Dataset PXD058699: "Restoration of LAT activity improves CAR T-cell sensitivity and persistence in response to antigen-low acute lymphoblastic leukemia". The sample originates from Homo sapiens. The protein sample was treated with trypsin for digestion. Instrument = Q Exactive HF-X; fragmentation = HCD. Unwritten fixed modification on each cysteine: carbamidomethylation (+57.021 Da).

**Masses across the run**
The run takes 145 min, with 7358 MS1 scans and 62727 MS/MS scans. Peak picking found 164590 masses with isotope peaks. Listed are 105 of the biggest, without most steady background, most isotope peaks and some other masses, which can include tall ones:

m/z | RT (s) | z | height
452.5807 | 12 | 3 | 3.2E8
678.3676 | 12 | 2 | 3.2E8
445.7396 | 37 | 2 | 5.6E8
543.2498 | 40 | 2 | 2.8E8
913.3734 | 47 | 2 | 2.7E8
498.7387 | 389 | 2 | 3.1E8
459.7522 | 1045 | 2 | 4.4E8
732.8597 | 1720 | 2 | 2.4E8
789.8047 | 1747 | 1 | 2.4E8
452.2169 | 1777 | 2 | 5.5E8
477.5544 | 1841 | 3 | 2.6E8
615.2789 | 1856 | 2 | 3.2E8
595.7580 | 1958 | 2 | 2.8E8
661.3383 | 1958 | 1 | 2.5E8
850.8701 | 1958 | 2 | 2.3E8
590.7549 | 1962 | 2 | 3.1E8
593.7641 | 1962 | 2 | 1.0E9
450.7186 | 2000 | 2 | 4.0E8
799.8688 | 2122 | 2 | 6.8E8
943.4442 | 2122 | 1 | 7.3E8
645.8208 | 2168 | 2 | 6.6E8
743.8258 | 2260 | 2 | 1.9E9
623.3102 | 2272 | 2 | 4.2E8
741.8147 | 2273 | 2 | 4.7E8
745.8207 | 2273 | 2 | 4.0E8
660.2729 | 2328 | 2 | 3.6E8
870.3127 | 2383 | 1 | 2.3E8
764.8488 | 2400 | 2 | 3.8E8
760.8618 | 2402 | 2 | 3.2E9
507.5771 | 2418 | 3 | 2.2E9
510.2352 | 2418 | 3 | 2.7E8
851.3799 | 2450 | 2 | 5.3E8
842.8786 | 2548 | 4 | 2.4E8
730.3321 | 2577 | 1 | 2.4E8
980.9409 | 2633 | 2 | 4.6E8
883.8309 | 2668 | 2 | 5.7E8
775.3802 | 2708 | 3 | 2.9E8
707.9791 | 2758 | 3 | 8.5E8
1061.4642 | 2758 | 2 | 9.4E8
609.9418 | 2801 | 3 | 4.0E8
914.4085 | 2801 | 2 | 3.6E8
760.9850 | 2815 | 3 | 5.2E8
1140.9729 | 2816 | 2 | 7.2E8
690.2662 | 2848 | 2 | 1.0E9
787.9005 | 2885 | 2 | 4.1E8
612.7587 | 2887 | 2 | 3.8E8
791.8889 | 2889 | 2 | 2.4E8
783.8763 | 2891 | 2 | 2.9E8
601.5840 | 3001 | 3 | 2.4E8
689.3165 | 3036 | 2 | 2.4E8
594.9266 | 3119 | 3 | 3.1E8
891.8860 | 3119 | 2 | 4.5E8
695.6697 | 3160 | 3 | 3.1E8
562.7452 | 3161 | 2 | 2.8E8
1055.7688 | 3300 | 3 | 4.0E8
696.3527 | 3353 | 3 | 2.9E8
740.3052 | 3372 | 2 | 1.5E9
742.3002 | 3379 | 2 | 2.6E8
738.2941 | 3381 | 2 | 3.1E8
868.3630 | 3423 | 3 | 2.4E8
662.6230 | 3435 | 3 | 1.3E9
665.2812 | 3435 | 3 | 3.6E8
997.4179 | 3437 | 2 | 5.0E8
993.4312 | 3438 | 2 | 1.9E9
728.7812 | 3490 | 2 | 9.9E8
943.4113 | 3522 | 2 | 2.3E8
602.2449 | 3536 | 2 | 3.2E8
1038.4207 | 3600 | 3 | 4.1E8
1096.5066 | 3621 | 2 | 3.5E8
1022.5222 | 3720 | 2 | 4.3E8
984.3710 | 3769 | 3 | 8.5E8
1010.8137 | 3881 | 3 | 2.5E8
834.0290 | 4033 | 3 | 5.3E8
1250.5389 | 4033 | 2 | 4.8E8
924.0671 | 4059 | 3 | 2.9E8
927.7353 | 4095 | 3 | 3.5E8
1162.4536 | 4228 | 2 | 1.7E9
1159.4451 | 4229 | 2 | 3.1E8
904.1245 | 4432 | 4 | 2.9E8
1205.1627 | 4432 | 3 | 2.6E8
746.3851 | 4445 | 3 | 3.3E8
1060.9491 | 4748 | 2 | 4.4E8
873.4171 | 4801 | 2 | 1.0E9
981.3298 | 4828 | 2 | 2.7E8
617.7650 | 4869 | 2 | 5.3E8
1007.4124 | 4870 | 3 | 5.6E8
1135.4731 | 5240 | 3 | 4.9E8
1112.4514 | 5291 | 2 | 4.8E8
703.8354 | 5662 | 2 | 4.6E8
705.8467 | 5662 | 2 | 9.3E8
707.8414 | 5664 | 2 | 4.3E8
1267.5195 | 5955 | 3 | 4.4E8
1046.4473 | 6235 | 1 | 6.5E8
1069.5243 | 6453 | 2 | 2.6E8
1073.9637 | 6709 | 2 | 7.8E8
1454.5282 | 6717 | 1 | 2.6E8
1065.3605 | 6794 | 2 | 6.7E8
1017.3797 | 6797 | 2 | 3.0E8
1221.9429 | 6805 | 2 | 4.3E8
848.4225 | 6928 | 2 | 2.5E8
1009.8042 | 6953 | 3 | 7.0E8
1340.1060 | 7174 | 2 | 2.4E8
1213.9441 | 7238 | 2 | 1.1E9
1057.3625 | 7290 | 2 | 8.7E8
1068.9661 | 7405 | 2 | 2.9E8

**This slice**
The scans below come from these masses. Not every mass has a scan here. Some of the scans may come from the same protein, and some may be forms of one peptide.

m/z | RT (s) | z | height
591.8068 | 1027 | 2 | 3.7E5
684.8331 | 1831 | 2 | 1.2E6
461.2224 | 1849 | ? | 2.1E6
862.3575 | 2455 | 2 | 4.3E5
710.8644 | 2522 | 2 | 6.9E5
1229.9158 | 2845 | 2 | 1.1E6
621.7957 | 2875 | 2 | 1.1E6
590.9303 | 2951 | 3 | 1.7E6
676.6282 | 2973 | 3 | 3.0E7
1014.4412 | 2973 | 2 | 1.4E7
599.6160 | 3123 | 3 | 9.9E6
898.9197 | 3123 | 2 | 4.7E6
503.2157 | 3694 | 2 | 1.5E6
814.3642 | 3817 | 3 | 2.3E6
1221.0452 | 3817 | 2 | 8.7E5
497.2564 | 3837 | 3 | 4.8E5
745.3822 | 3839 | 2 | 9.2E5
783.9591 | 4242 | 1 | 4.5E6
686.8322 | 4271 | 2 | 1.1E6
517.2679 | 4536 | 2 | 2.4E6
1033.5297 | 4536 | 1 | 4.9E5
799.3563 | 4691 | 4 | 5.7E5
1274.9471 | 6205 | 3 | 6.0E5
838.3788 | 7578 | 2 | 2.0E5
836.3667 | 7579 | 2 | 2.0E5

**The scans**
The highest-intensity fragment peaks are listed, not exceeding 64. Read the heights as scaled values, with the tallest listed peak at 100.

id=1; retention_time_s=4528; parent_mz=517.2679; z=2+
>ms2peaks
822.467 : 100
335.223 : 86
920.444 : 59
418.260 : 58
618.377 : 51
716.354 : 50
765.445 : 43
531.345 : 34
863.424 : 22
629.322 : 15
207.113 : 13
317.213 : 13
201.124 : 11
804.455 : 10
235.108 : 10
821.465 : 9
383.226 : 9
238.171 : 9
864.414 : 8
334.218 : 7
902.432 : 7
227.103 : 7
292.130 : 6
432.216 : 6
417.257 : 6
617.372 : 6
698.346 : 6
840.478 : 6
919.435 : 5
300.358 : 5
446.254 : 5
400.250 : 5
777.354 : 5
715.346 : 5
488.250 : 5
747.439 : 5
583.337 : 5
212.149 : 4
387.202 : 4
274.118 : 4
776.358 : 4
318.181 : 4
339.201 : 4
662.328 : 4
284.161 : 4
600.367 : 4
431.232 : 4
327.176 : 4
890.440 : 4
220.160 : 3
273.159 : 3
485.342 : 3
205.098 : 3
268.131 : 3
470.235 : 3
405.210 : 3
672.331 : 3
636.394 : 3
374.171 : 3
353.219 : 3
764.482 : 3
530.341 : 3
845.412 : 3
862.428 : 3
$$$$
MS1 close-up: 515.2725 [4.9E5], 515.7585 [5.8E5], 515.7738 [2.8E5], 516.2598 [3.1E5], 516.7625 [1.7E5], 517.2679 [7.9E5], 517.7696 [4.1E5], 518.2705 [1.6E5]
Proposed peptides: {"LGFSLT(ph)PSK(+4)": 0.99}
Fragment assignments: 201.12 [int SL], 205.10 [int GF], 207.11 [int FS-CO], 220.16 [y2-H2O], 235.11 [int FS], 238.17 [y2], 274.12 [int GFS-H2O], 292.13 [int GFS], 317.21 [y3-H2O], 318.18 [b3], 335.22 [y3], 383.23 [y7-H3PO4^2], 387.20 [b4-H2O], 405.21 [b4], 418.26 [y4-H3PO4], 432.22 [y7^2], 531.35 [y5-H3PO4], 618.38 [y6-H3PO4], 629.32 [y5], 698.35 [y6-H2O], 716.35 [y6], 765.45 [y7-H3PO4], 822.47 [y8-H3PO4], 845.41 [y7-H2O], 863.42 [y7], 902.43 [y8-H2O], 920.44 [y8]

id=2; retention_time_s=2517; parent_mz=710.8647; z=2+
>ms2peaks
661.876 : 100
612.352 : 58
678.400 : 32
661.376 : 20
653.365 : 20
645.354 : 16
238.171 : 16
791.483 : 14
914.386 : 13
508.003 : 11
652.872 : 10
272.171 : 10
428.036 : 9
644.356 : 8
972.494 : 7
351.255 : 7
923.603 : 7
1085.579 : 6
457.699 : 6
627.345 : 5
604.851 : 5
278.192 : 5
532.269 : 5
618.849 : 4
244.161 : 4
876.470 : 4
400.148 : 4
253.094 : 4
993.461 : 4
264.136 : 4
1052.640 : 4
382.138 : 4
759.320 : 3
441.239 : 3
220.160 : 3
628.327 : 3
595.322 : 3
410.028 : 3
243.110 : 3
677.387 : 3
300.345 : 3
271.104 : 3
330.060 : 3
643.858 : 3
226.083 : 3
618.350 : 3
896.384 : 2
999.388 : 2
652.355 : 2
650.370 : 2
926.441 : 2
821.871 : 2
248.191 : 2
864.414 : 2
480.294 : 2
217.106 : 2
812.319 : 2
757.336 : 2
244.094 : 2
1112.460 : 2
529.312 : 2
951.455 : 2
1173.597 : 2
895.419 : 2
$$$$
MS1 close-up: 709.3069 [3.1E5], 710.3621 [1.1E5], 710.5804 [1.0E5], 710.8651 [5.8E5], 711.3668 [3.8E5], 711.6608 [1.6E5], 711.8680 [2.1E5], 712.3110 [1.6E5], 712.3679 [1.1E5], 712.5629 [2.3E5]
Proposed peptides: {"NS(ph)SEK(+4)LPTELSK(+4)": 0.55, "NSS(ph)EK(+4)LPTELSK(+4)": 0.45}
Fragment assignments for the first candidate: 220.16 [y2-H2O], 238.17 [y2], 271.10 [b3-H3PO4], 351.26 [y3], 400.15 [b4-H3PO4], 441.24 [int LPTE], 480.29 [y4], 532.27 [b5-H3PO4], 604.85 [y11-H3PO4^2], 645.35 [b6-H3PO4], 661.38 [y6-NH3], 661.88 [parent-H3PO4^2], 678.40 [y6], 791.48 [y7], 923.60 [y8], 972.49 [b9-H3PO4], 1052.64 [y9], 1085.58 [b10-H3PO4]

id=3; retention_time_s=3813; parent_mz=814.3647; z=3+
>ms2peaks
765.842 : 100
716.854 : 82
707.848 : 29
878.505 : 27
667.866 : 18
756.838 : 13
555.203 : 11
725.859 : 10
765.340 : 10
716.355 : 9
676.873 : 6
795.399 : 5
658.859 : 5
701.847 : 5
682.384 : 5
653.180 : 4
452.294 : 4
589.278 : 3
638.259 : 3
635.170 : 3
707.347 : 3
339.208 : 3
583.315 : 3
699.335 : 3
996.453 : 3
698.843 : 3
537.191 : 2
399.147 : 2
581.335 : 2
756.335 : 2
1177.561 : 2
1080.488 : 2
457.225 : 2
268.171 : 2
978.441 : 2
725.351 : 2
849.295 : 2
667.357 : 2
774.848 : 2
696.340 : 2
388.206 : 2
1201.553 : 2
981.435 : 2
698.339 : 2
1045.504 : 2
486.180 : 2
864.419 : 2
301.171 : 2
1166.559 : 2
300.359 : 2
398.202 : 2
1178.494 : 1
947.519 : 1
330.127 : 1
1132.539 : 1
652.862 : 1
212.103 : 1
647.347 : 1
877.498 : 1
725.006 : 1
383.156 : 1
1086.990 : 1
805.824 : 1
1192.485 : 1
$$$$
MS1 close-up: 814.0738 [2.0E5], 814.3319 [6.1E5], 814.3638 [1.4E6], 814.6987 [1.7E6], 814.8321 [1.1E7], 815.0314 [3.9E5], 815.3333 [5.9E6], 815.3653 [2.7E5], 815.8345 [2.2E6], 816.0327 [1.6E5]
Proposed peptides: {"GLPNGPTHAFSSPSES(ph)PDSTVDR(+6)": 0.80, "GLPNGPTHAFSSPS(ph)ESPDSTVDR(+6)": 0.05}
Fragment assignments for the first candidate: 268.17 [b3], 398.20 [y7^2], 583.32 [y5], 589.28 [y11-H3PO4^2], 638.26 [y11^2], 698.34 [y6], 774.85 [b16-H3PO4^2], 795.40 [y7], 864.42 [y8-H3PO4], 981.44 [y19-H3PO4^2], 1080.49 [y10-H3PO4], 1086.99 [y21-H3PO4^2], 1166.56 [b12], 1177.56 [y11-H3PO4]

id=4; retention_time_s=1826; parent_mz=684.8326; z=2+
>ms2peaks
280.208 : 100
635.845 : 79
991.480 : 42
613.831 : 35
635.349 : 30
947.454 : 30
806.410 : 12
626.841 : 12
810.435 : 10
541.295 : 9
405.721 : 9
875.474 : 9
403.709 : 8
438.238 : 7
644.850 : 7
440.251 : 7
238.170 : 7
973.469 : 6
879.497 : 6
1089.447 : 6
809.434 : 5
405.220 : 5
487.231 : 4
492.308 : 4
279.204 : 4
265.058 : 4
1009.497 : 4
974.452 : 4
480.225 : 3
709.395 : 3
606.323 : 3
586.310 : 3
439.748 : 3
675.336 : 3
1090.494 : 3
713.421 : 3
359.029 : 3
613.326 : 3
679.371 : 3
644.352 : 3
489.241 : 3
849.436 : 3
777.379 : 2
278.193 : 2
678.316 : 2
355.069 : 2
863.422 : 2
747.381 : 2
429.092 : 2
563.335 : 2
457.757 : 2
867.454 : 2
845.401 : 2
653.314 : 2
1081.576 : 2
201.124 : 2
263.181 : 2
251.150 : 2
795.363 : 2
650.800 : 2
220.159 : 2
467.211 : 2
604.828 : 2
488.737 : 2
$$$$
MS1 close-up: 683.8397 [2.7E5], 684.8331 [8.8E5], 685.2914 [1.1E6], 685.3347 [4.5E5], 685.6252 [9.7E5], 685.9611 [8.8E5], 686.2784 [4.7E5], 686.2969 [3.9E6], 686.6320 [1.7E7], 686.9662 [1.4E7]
Proposed peptides: {"S(ph)VTSR(+6)EEVDVR(+6)": 0.30, "SVTS(ph)R(+6)EEVDVR(+6)": 0.10, "none of these": 0.60}
Fragment assignments for the first candidate: 201.12 [int VT], 263.18 [y2-NH3], 280.21 [y2], 457.76 [y7^2], 606.32 [y5-NH3], 635.85 [parent-H3PO4^2], 777.38 [b7-H3PO4], 991.48 [b9-H3PO4], 1089.45 [b9]

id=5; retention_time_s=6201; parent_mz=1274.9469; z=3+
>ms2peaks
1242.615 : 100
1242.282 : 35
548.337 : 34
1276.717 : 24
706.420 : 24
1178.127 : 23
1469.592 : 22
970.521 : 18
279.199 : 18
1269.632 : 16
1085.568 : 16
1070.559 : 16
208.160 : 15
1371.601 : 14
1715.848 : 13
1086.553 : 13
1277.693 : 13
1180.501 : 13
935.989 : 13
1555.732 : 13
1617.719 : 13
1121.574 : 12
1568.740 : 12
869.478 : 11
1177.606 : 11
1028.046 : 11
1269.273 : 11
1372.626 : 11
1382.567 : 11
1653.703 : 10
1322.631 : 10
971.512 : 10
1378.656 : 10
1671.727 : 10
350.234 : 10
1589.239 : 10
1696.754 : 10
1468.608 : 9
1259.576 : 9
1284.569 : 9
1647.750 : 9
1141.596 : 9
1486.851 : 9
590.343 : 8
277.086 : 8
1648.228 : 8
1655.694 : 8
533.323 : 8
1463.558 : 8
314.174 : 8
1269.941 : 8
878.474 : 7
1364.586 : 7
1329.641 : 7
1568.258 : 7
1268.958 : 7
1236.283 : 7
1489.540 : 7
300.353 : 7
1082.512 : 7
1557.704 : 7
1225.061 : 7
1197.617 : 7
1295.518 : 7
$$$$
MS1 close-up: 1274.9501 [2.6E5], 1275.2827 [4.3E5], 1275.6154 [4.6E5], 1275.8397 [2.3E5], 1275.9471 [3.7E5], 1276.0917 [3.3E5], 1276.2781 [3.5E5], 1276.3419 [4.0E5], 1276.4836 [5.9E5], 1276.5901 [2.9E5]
Proposed peptides: {"K(+4)EGITGPPADSSK(+4)PIGPDDAIDALSSDFTCGS(ph)PTAAGK(+4)": 0.90, "K(+4)EGITGPPADSSK(+4)PIGPDDAIDALSSDFT(ph)CGSPTAAGK(+4)": 0.10}
Fragment assignments for the first candidate: 208.16 [y2], 279.20 [y3], 350.23 [y4], 533.32 [b5], 548.34 [y6], 590.34 [b6], 869.48 [b18-H2O^2], 878.47 [b18^2], 935.99 [b19^2], 970.52 [b10], 971.51 [b20^2], 1028.05 [b21^2], 1082.51 [y11-H3PO4], 1085.57 [b22^2], 1177.61 [b24^2], 1180.50 [y11], 1225.06 [y25-H3PO4^2], 1242.28 [parent-H3PO4^3], 1242.62 [parent-H3PO4^3 iso1], 1268.96 [parent-H2O^3], 1269.27 [parent-NH3^3], 1276.72 [b13], 1284.57 [y13-H3PO4], 1295.52 [y12], 1371.60 [y14-H3PO4], 1382.57 [y13], 1469.59 [y14], 1486.85 [b15], 1555.73 [y16-H3PO4], 1568.26 [y32-H3PO4^2], 1568.74 [y31^2], 1589.24 [b32-H3PO4^2], 1653.70 [y16]

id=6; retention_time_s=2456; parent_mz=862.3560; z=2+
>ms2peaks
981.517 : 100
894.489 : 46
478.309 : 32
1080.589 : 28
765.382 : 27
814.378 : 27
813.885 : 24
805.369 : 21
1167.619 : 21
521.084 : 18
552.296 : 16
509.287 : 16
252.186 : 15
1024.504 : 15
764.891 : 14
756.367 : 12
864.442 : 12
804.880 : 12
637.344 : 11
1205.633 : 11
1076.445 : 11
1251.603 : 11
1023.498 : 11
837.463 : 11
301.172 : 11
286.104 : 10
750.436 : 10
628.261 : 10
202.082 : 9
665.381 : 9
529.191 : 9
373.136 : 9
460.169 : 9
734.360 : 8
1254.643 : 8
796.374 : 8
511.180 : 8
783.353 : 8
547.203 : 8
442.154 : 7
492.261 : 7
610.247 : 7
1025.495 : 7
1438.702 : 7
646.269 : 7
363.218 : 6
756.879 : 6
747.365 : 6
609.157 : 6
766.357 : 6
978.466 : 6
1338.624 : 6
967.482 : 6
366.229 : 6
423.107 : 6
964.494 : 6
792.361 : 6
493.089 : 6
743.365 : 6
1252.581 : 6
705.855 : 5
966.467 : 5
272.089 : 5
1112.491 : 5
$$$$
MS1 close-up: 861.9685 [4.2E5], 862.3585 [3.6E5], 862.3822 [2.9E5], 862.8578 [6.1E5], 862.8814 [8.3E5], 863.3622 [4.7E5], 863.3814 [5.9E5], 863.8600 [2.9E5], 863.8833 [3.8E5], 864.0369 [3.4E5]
Proposed peptides: {"SNSSGS(ph)TGGGDMQPSLR(+6)": 0.20, "SNSS(ph)GSTGGGDMQPSLR(+6)": 0.15, "SNSSGST(ph)GGGDMQPSLR(+6)": 0.10, "SNS(ph)SGSTGGGDMQPSLR(+6)": 0.05, "none of these": 0.50}
Fragment assignments for the first candidate: 202.08 [b2], 272.09 [b3-NH3], 478.31 [y4], 646.27 [y12^2], 966.47 [y9], 1023.50 [y10]

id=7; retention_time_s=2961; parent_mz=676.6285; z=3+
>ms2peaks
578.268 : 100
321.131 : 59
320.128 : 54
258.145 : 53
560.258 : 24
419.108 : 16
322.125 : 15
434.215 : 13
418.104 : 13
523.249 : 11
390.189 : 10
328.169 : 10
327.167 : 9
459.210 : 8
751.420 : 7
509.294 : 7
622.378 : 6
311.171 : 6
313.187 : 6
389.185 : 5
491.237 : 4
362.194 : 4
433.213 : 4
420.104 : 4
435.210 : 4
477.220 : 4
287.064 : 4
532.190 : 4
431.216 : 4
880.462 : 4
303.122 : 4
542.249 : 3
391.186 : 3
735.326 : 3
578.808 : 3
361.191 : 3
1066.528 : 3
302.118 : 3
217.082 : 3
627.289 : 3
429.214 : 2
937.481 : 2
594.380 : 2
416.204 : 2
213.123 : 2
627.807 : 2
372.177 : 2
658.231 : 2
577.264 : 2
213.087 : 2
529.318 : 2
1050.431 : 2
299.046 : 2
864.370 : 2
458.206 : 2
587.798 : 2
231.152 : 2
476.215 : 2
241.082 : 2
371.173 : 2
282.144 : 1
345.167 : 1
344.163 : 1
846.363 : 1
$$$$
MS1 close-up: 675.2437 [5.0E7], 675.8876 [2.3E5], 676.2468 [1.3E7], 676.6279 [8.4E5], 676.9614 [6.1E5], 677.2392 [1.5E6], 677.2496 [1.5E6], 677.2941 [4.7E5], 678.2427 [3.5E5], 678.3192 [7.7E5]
Proposed peptides: {"R(+6)AFQLEEGEET(ph)EPDCK(+4)": 0.90}
Fragment assignments: 311.17 [y2], 509.29 [b4], 523.25 [y4], 594.38 [a5], 622.38 [b5], 735.33 [y6-H3PO4], 751.42 [b6], 864.37 [y7-H3PO4], 880.46 [b7], 937.48 [b8], 1050.43 [y9-H3PO4], 1066.53 [b9]

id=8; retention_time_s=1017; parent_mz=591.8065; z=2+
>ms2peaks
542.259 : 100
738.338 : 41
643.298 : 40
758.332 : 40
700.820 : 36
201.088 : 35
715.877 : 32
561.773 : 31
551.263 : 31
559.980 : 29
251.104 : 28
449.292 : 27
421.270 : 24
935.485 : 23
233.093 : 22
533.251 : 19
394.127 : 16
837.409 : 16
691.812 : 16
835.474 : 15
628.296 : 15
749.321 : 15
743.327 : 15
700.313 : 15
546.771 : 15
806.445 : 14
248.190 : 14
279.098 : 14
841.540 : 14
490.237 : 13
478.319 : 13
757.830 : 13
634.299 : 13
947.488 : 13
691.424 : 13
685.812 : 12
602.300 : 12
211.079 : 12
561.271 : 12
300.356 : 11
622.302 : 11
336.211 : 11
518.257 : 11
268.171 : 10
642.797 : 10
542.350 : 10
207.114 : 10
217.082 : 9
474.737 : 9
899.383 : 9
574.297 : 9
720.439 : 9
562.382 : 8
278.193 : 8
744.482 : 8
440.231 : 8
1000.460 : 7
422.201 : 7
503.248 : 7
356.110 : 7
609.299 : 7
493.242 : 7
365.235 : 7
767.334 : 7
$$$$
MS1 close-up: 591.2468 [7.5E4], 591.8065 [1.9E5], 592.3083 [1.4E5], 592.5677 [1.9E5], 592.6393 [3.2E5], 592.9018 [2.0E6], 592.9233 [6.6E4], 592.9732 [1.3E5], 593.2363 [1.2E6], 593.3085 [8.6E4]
Proposed peptides: unknown

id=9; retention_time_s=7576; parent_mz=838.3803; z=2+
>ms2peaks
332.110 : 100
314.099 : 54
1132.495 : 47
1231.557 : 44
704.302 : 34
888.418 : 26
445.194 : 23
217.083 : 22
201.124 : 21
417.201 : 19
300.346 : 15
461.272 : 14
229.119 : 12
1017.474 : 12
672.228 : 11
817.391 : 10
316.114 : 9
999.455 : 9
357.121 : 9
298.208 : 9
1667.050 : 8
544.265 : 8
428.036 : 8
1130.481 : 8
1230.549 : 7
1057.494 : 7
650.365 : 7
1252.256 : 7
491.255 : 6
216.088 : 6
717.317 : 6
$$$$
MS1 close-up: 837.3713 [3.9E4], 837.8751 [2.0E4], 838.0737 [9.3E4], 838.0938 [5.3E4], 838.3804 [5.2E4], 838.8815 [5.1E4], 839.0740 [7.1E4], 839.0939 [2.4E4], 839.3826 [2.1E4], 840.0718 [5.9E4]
Proposed peptides: {"DTDIVDEAIY(ph)YFK(+4)": 0.95}
Fragment assignments: 201.12 [int DI-CO], 217.08 [b2], 229.12 [int DI], 298.21 [y2], 314.10 [b3-H2O], 316.11 [int DEA], 332.11 [b3], 357.12 [int IY(ph)], 417.20 [a4], 445.19 [b4], 461.27 [y3], 544.27 [b5], 704.30 [y4], 817.39 [y5], 888.42 [y6], 999.46 [y7-H2O], 1017.47 [y7], 1132.50 [y8], 1231.56 [y9]

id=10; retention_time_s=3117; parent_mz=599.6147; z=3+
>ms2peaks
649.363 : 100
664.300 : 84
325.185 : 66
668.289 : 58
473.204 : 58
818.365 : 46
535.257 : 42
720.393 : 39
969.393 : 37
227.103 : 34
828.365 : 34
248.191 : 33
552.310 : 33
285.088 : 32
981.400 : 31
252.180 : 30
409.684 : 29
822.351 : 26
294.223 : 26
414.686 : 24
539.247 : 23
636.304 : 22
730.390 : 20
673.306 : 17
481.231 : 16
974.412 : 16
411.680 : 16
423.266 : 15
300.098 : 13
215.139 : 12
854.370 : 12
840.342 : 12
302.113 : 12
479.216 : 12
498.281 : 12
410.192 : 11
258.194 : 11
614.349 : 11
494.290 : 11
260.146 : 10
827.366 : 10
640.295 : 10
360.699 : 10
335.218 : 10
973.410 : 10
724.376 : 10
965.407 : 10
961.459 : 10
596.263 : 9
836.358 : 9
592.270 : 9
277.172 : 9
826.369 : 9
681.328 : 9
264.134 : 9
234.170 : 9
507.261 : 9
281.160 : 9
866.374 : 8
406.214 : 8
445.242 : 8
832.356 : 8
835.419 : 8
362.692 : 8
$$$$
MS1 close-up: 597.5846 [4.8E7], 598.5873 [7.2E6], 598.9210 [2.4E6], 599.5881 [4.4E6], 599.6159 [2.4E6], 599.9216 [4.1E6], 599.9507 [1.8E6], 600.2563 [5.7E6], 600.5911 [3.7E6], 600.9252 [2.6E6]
Proposed peptides: {"ELK(+4)EQYS(ph)DAPEEIR(+6)": 0.50, "ELK(+4)EQY(ph)SDAPEEIR(+6)": 0.20, "none of these": 0.30}
Fragment assignments for the first candidate: 215.14 [a2], 294.22 [y2], 325.19 [y5^2], 360.70 [y6^2], 423.27 [y3], 473.20 [b7-NH3^2], 552.31 [y4], 614.35 [b5-H2O], 649.36 [y5], 720.39 [y6], 835.42 [y7]

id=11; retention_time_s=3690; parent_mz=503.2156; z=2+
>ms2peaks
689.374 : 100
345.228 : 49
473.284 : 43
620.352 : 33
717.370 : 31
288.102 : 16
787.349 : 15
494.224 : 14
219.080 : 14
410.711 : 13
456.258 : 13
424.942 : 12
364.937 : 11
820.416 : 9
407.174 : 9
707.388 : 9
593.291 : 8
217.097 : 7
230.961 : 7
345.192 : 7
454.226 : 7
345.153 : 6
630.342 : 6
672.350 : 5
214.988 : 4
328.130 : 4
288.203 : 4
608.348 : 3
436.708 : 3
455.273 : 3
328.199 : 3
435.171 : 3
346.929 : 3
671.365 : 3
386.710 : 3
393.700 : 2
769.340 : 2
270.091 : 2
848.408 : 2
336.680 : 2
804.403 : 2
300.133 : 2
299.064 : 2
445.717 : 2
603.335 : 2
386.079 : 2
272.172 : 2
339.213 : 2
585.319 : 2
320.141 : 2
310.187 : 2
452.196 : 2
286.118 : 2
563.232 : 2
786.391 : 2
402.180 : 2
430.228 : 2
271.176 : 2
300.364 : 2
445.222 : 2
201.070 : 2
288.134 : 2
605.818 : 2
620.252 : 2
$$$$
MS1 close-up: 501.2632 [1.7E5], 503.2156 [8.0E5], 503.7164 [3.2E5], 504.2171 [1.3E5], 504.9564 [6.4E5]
Proposed peptides: {"SMS(ph)FQGIR": 0.99}
Fragment assignments: 201.07 [b2-H2O], 219.08 [b2], 271.18 [y2-NH3], 288.10 [b3-H3PO4], 288.20 [y2], 328.20 [y3-NH3], 345.19 [y6-H3PO4^2], 345.23 [y3], 386.08 [b3], 410.71 [y7-H3PO4^2], 435.17 [b4-H3PO4], 454.23 [parent-H3PO4^2], 455.27 [y4-H2O], 456.26 [y4-NH3], 473.28 [y4], 563.23 [b5-H3PO4], 620.25 [b6-H3PO4], 620.35 [y5], 689.37 [y6-H3PO4], 769.34 [y6-H2O], 787.35 [y6], 820.42 [y7-H3PO4]

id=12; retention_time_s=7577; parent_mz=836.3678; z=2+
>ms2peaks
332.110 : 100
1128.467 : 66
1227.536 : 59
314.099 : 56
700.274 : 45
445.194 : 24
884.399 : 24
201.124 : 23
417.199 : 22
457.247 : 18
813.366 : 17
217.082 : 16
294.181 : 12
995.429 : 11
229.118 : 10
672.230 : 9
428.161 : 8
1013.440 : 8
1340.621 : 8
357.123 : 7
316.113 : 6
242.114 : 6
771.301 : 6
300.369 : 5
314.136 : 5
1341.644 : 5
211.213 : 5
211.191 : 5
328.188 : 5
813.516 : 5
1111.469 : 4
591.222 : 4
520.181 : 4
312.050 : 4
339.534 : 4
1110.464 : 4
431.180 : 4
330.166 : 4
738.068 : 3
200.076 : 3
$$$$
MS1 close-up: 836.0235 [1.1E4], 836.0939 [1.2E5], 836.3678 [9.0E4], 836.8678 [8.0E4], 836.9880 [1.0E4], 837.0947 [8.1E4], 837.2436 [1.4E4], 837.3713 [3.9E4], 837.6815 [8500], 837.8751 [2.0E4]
Against scan 9, this peptide measures about 4.03 Da lighter. Recurring here: scan 9's b2, b3 and b4. Moved by the same mass: scan 9's y2 to 294.18, y3 to 457.25, y4 to 700.27, y5 to 813.37, y6 to 884.40.
Proposed peptides: {"DTDIVDEAIY(ph)YFK": 0.95}
Fragment assignments: 201.12 [int DI-CO], 217.08 [b2], 229.12 [int DI], 294.18 [y2], 314.10 [b3-H2O], 316.11 [int DEA], 328.19 [int DIV], 330.17 [int TDI], 332.11 [b3], 357.12 [int IY(ph)], 417.20 [a4], 428.16 [int AIY(ph)], 445.19 [b4], 457.25 [y3], 591.22 [int AIY(ph)Y], 700.27 [y4], 813.37 [y5], 884.40 [y6], 995.43 [y7-H2O], 1013.44 [y7], 1110.46 [y8-H2O], 1111.47 [y8-H2O iso1], 1128.47 [y8], 1227.54 [y9], 1340.62 [y10]

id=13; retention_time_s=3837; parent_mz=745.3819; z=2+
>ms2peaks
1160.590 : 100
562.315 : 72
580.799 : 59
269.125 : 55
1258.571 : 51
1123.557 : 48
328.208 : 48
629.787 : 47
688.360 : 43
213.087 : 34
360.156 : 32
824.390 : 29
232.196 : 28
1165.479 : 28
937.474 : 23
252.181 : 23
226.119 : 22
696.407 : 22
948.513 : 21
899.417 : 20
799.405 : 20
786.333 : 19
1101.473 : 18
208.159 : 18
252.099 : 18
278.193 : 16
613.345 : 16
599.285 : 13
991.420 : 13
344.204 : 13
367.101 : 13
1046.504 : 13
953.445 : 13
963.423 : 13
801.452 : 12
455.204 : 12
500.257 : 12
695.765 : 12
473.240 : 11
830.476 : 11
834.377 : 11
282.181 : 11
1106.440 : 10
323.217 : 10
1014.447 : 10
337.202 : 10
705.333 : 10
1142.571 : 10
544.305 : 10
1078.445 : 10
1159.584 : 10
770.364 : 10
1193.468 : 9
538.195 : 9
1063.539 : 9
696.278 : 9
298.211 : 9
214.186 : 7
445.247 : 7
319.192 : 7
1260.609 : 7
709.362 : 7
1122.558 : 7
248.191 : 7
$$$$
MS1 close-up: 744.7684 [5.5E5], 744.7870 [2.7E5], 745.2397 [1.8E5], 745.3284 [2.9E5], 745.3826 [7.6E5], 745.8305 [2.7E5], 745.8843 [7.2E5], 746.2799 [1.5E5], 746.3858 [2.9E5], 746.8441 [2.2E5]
Proposed peptides: {"K(+4)VPDFLGS(ph)PGAEGK(+4)": 0.99}
Fragment assignments: 208.16 [y2], 213.09 [int PD], 214.19 [b2-H2O], 226.12 [int PGA], 232.20 [b2], 319.19 [y3-H2O], 337.20 [y3], 360.16 [int PDF], 473.24 [int PDFL], 544.31 [y6-H2O], 562.32 [y6], 580.80 [y12-H3PO4^2], 629.79 [y12^2], 688.36 [y8-H3PO4], 786.33 [y8], 830.48 [b8-H3PO4], 899.42 [y9], 948.51 [y10-H3PO4], 1063.54 [y11-H3PO4], 1160.59 [y12-H3PO4], 1258.57 [y12]

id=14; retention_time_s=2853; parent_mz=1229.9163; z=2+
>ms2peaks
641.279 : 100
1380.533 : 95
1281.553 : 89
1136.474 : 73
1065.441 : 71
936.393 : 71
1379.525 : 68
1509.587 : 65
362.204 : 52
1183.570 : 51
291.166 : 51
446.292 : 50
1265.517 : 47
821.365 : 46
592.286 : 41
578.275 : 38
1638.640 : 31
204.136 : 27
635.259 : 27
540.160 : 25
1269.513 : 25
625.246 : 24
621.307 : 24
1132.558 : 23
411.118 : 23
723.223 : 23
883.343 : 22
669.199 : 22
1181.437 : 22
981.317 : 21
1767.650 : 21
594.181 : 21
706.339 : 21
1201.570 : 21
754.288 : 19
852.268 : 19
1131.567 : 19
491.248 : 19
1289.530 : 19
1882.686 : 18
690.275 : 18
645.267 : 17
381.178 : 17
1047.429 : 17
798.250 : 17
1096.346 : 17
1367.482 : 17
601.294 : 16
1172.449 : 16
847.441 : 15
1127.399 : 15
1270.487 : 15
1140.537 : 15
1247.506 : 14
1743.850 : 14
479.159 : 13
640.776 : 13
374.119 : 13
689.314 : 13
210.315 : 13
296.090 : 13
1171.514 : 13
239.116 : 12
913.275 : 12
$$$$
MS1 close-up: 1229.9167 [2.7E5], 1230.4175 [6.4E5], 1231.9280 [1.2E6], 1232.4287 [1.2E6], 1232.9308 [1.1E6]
Proposed peptides: {"LS(ph)S(ph)EDEEEDEAEDDQSEASGK": 0.99}
Fragment assignments: 204.14 [y2], 291.17 [y3], 362.20 [y4], 374.12 [int EDE], 479.16 [b4-H3PO4], 491.25 [y5], 578.28 [y6], 594.18 [b5-H3PO4], 689.31 [y7-NH3], 706.34 [y7], 723.22 [b6-H3PO4], 821.37 [y8], 852.27 [b7-H3PO4], 936.39 [y9], 981.32 [b8-H3PO4], 1047.43 [y10-H2O], 1065.44 [y10], 1096.35 [b9-H3PO4], 1136.47 [y11], 1247.51 [y12-H2O], 1265.52 [y12], 1380.53 [y13], 1509.59 [y14], 1638.64 [y15], 1767.65 [y16], 1882.69 [y17]

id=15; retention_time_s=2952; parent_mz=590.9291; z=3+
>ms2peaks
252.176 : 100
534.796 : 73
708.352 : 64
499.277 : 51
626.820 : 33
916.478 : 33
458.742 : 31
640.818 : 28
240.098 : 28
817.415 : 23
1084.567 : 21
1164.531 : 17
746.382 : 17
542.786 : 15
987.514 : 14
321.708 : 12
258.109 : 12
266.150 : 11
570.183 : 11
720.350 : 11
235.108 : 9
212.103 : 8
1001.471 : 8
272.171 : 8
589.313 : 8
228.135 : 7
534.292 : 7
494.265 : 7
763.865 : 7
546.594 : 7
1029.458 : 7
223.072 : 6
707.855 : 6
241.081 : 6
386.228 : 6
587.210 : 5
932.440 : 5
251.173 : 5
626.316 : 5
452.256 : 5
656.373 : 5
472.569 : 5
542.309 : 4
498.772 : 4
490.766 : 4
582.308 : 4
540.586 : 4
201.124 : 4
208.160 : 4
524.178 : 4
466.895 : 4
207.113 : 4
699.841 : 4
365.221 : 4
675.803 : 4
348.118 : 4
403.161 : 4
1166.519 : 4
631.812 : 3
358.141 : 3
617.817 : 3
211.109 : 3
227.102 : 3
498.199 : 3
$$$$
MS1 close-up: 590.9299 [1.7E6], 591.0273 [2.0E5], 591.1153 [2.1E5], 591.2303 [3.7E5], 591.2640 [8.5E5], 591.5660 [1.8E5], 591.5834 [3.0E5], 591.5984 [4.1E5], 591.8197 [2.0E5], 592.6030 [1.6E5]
Proposed peptides: {"EQYS(ph)DAPEEIR(+6)DAR(+6)": 0.99}
Fragment assignments: 227.10 [int PE], 240.10 [b2-H2O], 241.08 [b2-NH3], 252.18 [y2], 258.11 [b2], 321.71 [y5^2], 386.23 [y6^2], 403.16 [b3-H2O], 490.77 [y8-NH3^2], 499.28 [y8^2], 534.80 [y9^2], 626.82 [y11-H3PO4^2], 675.80 [y11^2], 708.35 [y12-H3PO4^2], 746.38 [int PEEIR(+6)D]

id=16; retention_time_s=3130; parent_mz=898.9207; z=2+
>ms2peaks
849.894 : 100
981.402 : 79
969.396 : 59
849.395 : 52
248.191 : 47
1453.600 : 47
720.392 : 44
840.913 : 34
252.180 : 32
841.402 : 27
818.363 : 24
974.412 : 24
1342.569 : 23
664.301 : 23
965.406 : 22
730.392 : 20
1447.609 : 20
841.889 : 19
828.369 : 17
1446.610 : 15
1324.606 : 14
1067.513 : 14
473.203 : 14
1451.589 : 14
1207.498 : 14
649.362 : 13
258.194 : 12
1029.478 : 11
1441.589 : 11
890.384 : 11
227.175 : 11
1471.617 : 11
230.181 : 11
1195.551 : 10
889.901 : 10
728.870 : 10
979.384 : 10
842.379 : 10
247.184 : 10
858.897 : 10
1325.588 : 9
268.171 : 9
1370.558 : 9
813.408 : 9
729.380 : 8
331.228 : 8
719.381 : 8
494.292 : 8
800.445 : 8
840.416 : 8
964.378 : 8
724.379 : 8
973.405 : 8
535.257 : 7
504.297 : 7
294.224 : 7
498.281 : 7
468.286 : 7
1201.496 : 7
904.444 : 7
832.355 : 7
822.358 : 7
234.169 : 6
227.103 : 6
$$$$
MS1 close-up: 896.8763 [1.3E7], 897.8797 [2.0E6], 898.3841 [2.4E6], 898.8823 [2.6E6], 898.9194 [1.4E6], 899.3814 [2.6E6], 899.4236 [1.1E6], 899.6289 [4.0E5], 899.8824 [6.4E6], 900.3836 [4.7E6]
Proposed peptides: {"ELK(+4)EQYS(ph)DAPEEIR(+6)": 0.90}
Fragment assignments: 294.22 [y2], 473.20 [b7-NH3^2], 504.30 [b4], 649.36 [y5], 720.39 [y6], 728.87 [y12-H3PO4^2], 889.90 [parent-H2O^2], 904.44 [y8-H3PO4], 1067.51 [y9-H3PO4], 1195.55 [y10-H3PO4], 1324.61 [y11-H3PO4]

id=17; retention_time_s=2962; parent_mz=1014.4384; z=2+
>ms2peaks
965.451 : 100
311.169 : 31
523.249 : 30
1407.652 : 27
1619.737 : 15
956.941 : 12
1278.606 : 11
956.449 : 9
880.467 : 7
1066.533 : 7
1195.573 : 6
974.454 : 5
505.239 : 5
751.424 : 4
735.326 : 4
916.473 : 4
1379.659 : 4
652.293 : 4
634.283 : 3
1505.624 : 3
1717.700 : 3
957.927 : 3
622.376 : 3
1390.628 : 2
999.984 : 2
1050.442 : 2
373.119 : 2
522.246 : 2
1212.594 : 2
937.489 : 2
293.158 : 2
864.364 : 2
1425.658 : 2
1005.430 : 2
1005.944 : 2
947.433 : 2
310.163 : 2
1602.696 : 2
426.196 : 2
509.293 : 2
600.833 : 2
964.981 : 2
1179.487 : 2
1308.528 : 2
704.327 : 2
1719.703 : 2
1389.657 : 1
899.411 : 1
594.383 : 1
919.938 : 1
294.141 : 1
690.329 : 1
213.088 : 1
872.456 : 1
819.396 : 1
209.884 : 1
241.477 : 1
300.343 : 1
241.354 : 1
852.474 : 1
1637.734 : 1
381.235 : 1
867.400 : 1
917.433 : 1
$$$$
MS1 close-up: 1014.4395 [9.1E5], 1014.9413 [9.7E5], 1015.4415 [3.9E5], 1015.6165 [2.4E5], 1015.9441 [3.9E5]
The same neutral mass as scan 7, at another charge and at about the same time. Shared peaks include scan 7's b4, b5, b6, b7, b8, b9, y2 and y4.
Proposed peptides: {"R(+6)AFQLEEGEET(ph)EPDCK(+4)": 0.99}
Fragment assignments: 213.09 [int PD], 293.16 [y2-H2O], 294.14 [y2-NH3], 311.17 [y2], 373.12 [int PDC], 381.24 [b3], 426.20 [y3], 505.24 [y4-H2O], 509.29 [b4], 523.25 [y4], 594.38 [a5], 622.38 [b5], 634.28 [y5-H2O], 652.29 [y5], 704.33 [b12-H3PO4^2], 735.33 [y6-H3PO4], 751.42 [b6], 852.47 [a7], 864.36 [y7-H3PO4], 880.47 [b7], 937.49 [b8], 965.45 [parent-H3PO4^2], 1005.43 [parent-H2O^2], 1050.44 [y9-H3PO4], 1066.53 [b9], 1179.49 [y10-H3PO4], 1195.57 [b10], 1278.61 [b11-H3PO4], 1308.53 [y11-H3PO4], 1407.65 [b12-H3PO4], 1505.62 [b12], 1602.70 [b13], 1619.74 [b14-H3PO4], 1717.70 [b14]

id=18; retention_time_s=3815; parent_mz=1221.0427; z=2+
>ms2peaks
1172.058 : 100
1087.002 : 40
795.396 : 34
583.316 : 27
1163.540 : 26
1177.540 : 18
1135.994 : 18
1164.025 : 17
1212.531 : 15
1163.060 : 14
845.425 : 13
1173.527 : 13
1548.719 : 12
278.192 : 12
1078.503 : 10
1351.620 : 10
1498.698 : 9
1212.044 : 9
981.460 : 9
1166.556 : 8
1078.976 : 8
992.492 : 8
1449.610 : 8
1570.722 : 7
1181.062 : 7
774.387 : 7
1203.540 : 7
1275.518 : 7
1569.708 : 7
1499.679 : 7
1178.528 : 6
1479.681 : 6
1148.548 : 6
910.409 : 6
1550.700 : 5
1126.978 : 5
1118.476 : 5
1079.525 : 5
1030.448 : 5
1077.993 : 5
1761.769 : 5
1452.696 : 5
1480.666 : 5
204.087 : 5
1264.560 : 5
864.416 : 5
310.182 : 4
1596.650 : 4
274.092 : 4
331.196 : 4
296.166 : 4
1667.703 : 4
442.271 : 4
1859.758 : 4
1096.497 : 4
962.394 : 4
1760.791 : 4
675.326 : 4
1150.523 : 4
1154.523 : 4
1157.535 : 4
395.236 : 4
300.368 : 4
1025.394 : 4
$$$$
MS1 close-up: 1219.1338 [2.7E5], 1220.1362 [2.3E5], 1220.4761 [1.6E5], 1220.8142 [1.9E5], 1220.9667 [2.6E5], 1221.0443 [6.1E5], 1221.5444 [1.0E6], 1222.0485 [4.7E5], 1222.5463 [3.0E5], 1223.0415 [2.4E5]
Proposed peptides: {"GLPNGPTHAFSSPSES(ph)PDSTVDR(+6)": 0.99}
Fragment assignments: 296.17 [y2], 395.24 [y3], 583.32 [y5], 774.39 [b8], 795.40 [y7], 845.43 [b9], 864.42 [y8-H3PO4], 962.39 [y8], 981.46 [y19-H3PO4^2], 992.49 [b10], 1030.45 [y19^2], 1079.53 [b11], 1087.00 [y21-H3PO4^2], 1126.98 [y21-H2O^2], 1135.99 [y21^2], 1148.55 [b12-H2O], 1166.56 [b12], 1172.06 [parent-H3PO4^2], 1177.54 [y11-H3PO4], 1212.04 [parent-H2O^2], 1212.53 [parent-NH3^2], 1264.56 [y12-H3PO4], 1275.52 [y11], 1351.62 [y13-H3PO4], 1479.68 [b15], 1498.70 [y14-H3PO4], 1548.72 [b16-H3PO4], 1569.71 [y15-H3PO4], 1570.72 [y15-H3PO4 iso1], 1596.65 [y14], 1667.70 [y15], 1760.79 [b18-H3PO4]

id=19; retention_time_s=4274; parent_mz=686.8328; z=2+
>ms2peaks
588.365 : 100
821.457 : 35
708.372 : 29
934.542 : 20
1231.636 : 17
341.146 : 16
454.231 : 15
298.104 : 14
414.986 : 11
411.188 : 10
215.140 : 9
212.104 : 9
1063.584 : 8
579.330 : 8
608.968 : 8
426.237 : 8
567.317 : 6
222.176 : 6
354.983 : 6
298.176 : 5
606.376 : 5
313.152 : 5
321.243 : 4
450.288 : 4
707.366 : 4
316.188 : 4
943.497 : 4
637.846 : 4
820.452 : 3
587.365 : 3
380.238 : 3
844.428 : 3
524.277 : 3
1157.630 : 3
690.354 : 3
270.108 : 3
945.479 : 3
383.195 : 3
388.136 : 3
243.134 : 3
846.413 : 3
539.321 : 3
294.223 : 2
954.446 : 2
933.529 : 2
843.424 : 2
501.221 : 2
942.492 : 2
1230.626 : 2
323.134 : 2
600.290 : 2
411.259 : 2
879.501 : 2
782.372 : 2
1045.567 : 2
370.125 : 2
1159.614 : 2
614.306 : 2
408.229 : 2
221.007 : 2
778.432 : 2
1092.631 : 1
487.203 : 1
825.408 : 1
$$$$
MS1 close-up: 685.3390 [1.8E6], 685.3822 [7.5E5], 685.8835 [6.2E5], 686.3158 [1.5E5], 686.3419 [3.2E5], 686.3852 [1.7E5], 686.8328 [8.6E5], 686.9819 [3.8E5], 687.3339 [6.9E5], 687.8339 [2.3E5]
Proposed peptides: {"AS(ph)AELIEEEVAK(+4)": 0.99}
Fragment assignments: 212.10 [b3-H3PO4], 222.18 [y2], 321.24 [y3], 341.15 [b4-H3PO4], 370.13 [int EEE-H2O], 388.14 [int EEE], 450.29 [y4], 454.23 [b5-H3PO4], 487.20 [int EEEV], 501.22 [int IEEE], 567.32 [b6-H3PO4], 579.33 [y5], 637.85 [parent-H3PO4^2], 708.37 [y6], 821.46 [y7], 825.41 [b8-H3PO4], 934.54 [y8], 954.45 [b9-H3PO4], 1045.57 [y9-H2O], 1063.58 [y9]

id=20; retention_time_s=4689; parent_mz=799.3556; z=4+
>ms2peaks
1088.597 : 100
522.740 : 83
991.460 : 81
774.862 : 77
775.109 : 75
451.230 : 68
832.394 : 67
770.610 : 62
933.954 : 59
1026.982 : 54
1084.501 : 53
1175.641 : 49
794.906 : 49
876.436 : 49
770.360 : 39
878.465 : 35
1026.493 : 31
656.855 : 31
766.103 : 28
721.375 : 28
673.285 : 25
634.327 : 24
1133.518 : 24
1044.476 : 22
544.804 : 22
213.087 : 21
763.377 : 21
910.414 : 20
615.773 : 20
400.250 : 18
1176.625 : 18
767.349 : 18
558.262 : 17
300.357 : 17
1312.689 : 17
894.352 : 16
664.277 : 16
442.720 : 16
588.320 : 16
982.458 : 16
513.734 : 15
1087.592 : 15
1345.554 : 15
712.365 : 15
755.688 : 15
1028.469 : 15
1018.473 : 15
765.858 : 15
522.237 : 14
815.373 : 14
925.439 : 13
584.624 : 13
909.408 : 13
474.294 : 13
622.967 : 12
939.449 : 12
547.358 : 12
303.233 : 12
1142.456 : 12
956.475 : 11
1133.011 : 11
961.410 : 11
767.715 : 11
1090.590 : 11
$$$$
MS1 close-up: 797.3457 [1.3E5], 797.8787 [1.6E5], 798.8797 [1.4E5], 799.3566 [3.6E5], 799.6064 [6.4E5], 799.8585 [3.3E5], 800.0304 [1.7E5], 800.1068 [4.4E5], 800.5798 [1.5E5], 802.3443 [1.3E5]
Proposed peptides: {"K(+4)GLNGCES(ph)PDADDYFEHSPLSEDR(+6)FSK(+4)": 0.99}
Fragment assignments: 213.09 [int PD], 303.23 [b3], 400.25 [b4-NH3], 474.29 [b5], 522.74 [b10-H3PO4^2], 544.80 [y9^2], 547.36 [y4], 558.26 [b11-H3PO4^2], 584.62 [y14^3], 588.32 [y10^2], 615.77 [b12-H3PO4^2], 622.97 [y15^3], 634.33 [b6], 656.86 [y11^2], 673.29 [b13-H3PO4^2], 712.37 [y12-H2O^2], 721.38 [y12^2], 755.69 [y19^3], 763.38 [b7], 774.86 [parent-H3PO4^4], 775.11 [parent-H3PO4^4 iso1], 794.91 [y13^2], 832.39 [b8-H3PO4], 876.44 [y14^2], 878.47 [y7], 925.44 [y15-NH3^2], 933.95 [y15^2], 961.41 [b17-H3PO4^2], 982.46 [y16-H2O^2], 991.46 [y16^2], 1018.47 [y17-NH3^2], 1026.98 [y17^2], 1044.48 [b10-H3PO4], 1084.50 [y18^2], 1088.60 [y9], 1133.01 [y19^2], 1133.52 [y19^2 iso1], 1142.46 [b10], 1175.64 [y10], 1312.69 [y11], 1345.55 [b13-H3PO4]

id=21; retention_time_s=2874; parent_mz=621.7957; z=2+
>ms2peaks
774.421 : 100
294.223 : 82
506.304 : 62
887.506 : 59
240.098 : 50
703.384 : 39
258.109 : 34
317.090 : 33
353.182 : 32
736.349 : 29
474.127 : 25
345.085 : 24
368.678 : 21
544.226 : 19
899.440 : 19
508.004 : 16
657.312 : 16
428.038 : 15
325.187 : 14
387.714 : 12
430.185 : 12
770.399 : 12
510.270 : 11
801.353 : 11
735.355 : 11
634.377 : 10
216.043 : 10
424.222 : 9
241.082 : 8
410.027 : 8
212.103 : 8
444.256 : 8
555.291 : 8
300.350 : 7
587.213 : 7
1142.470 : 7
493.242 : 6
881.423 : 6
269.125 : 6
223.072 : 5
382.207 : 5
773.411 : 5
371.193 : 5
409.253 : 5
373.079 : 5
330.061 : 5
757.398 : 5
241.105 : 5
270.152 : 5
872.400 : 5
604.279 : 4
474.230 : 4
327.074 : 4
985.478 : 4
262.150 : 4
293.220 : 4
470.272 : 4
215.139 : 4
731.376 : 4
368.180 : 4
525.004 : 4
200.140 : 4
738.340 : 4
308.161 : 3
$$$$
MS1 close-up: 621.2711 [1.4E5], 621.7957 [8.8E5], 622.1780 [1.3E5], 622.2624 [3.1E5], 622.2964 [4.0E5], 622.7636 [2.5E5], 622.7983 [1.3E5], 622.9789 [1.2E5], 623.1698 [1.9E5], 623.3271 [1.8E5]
Proposed peptides: {"EQLAS(ph)QPDLR(+6)": 0.99}
Fragment assignments: 240.10 [b2-H2O], 241.08 [b2-NH3], 258.11 [b2], 294.22 [y2], 353.18 [b3-H2O], 371.19 [b3], 387.71 [y7-H3PO4^2], 409.25 [y3], 424.22 [b4-H2O], 444.26 [y8-H3PO4^2], 493.24 [y8^2], 506.30 [y4], 703.38 [y6-H3PO4], 736.35 [b7-H3PO4], 774.42 [y7-H3PO4], 801.35 [y6], 872.40 [y7], 887.51 [y8-H3PO4], 985.48 [y8]

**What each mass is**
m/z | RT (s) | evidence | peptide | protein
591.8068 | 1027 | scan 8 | unlabelled | -
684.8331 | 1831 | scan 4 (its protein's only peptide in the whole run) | S(ph)VTSR(+6)EEVDVR(+6) (only a guess) | HARS1, if the peptide is right (rests on one peptide)
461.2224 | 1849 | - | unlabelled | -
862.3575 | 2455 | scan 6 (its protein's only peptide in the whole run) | SNSSGS(ph)TGGGDMQPSLR(+6) (only a guess) | ANKRD50, if the peptide is right (rests on one peptide)
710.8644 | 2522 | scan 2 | NS(ph)SEK(+4)LPTELSK(+4) (site uncertain) | COIL
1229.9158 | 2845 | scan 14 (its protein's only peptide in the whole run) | LS(ph)S(ph)EDEEEDEAEDDQSEASGK | NGDN (rests on one peptide)
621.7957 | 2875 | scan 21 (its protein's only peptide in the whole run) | EQLAS(ph)QPDLR(+6) | RNF6 (rests on one peptide)
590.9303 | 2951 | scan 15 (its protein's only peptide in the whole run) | EQYS(ph)DAPEEIR(+6)DAR(+6) | NGDN (rests on one peptide)
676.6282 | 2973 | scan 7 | R(+6)AFQLEEGEET(ph)EPDCK(+4) | COIL
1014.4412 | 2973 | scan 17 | R(+6)AFQLEEGEET(ph)EPDCK(+4) | COIL
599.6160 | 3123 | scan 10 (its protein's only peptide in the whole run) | ELK(+4)EQYS(ph)DAPEEIR(+6) (only a guess) | NGDN, if the peptide is right (rests on one peptide)
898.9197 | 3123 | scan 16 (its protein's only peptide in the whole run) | ELK(+4)EQYS(ph)DAPEEIR(+6) | NGDN (rests on one peptide)
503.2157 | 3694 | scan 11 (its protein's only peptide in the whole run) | SMS(ph)FQGIR | DSP (rests on one peptide)
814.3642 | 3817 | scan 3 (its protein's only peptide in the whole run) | GLPNGPTHAFSSPSES(ph)PDSTVDR(+6) (site uncertain) | ANKRD50 (rests on one peptide)
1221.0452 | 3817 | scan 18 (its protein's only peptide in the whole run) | GLPNGPTHAFSSPSES(ph)PDSTVDR(+6) | ANKRD50 (rests on one peptide)
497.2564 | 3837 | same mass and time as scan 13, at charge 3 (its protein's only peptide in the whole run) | K(+4)VPDFLGS(ph)PGAEGK(+4) | IFT140 (rests on one peptide)
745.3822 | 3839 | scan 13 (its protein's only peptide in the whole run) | K(+4)VPDFLGS(ph)PGAEGK(+4) | IFT140 (rests on one peptide)
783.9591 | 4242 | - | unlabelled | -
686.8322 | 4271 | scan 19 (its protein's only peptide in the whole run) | AS(ph)AELIEEEVAK(+4) | HARS1 (rests on one peptide)
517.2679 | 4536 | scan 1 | LGFSLT(ph)PSK(+4) | COIL
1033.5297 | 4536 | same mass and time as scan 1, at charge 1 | LGFSLT(ph)PSK(+4) | COIL
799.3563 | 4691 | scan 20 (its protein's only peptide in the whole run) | K(+4)GLNGCES(ph)PDADDYFEHSPLSEDR(+6)FSK(+4) | MEF2A (rests on one peptide)
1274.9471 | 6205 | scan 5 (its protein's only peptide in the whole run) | K(+4)EGITGPPADSSK(+4)PIGPDDAIDALSSDFTCGS(ph)PTAAGK(+4) (site uncertain) | CAST (rests on one peptide)
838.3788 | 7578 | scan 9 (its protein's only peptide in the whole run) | DTDIVDEAIY(ph)YFK(+4) | ARPC3 (rests on one peptide)
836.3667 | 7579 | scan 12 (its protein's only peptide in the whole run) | DTDIVDEAIY(ph)YFK | ARPC3 (rests on one peptide)

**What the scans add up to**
- Scans 1, 2, 7 and 17: 3 peptides of Coilin (COIL, P38432). These scans cover residues 112-127, 270-281 and 298-306 of its 576 residues.
- Scans 14, 15 and 16: 3 peptides of Neuroguidin (NGDN, Q8NEJ9). These scans cover residues 141-161 and 208-224 of its 315 residues. Scan 10 may belong here too.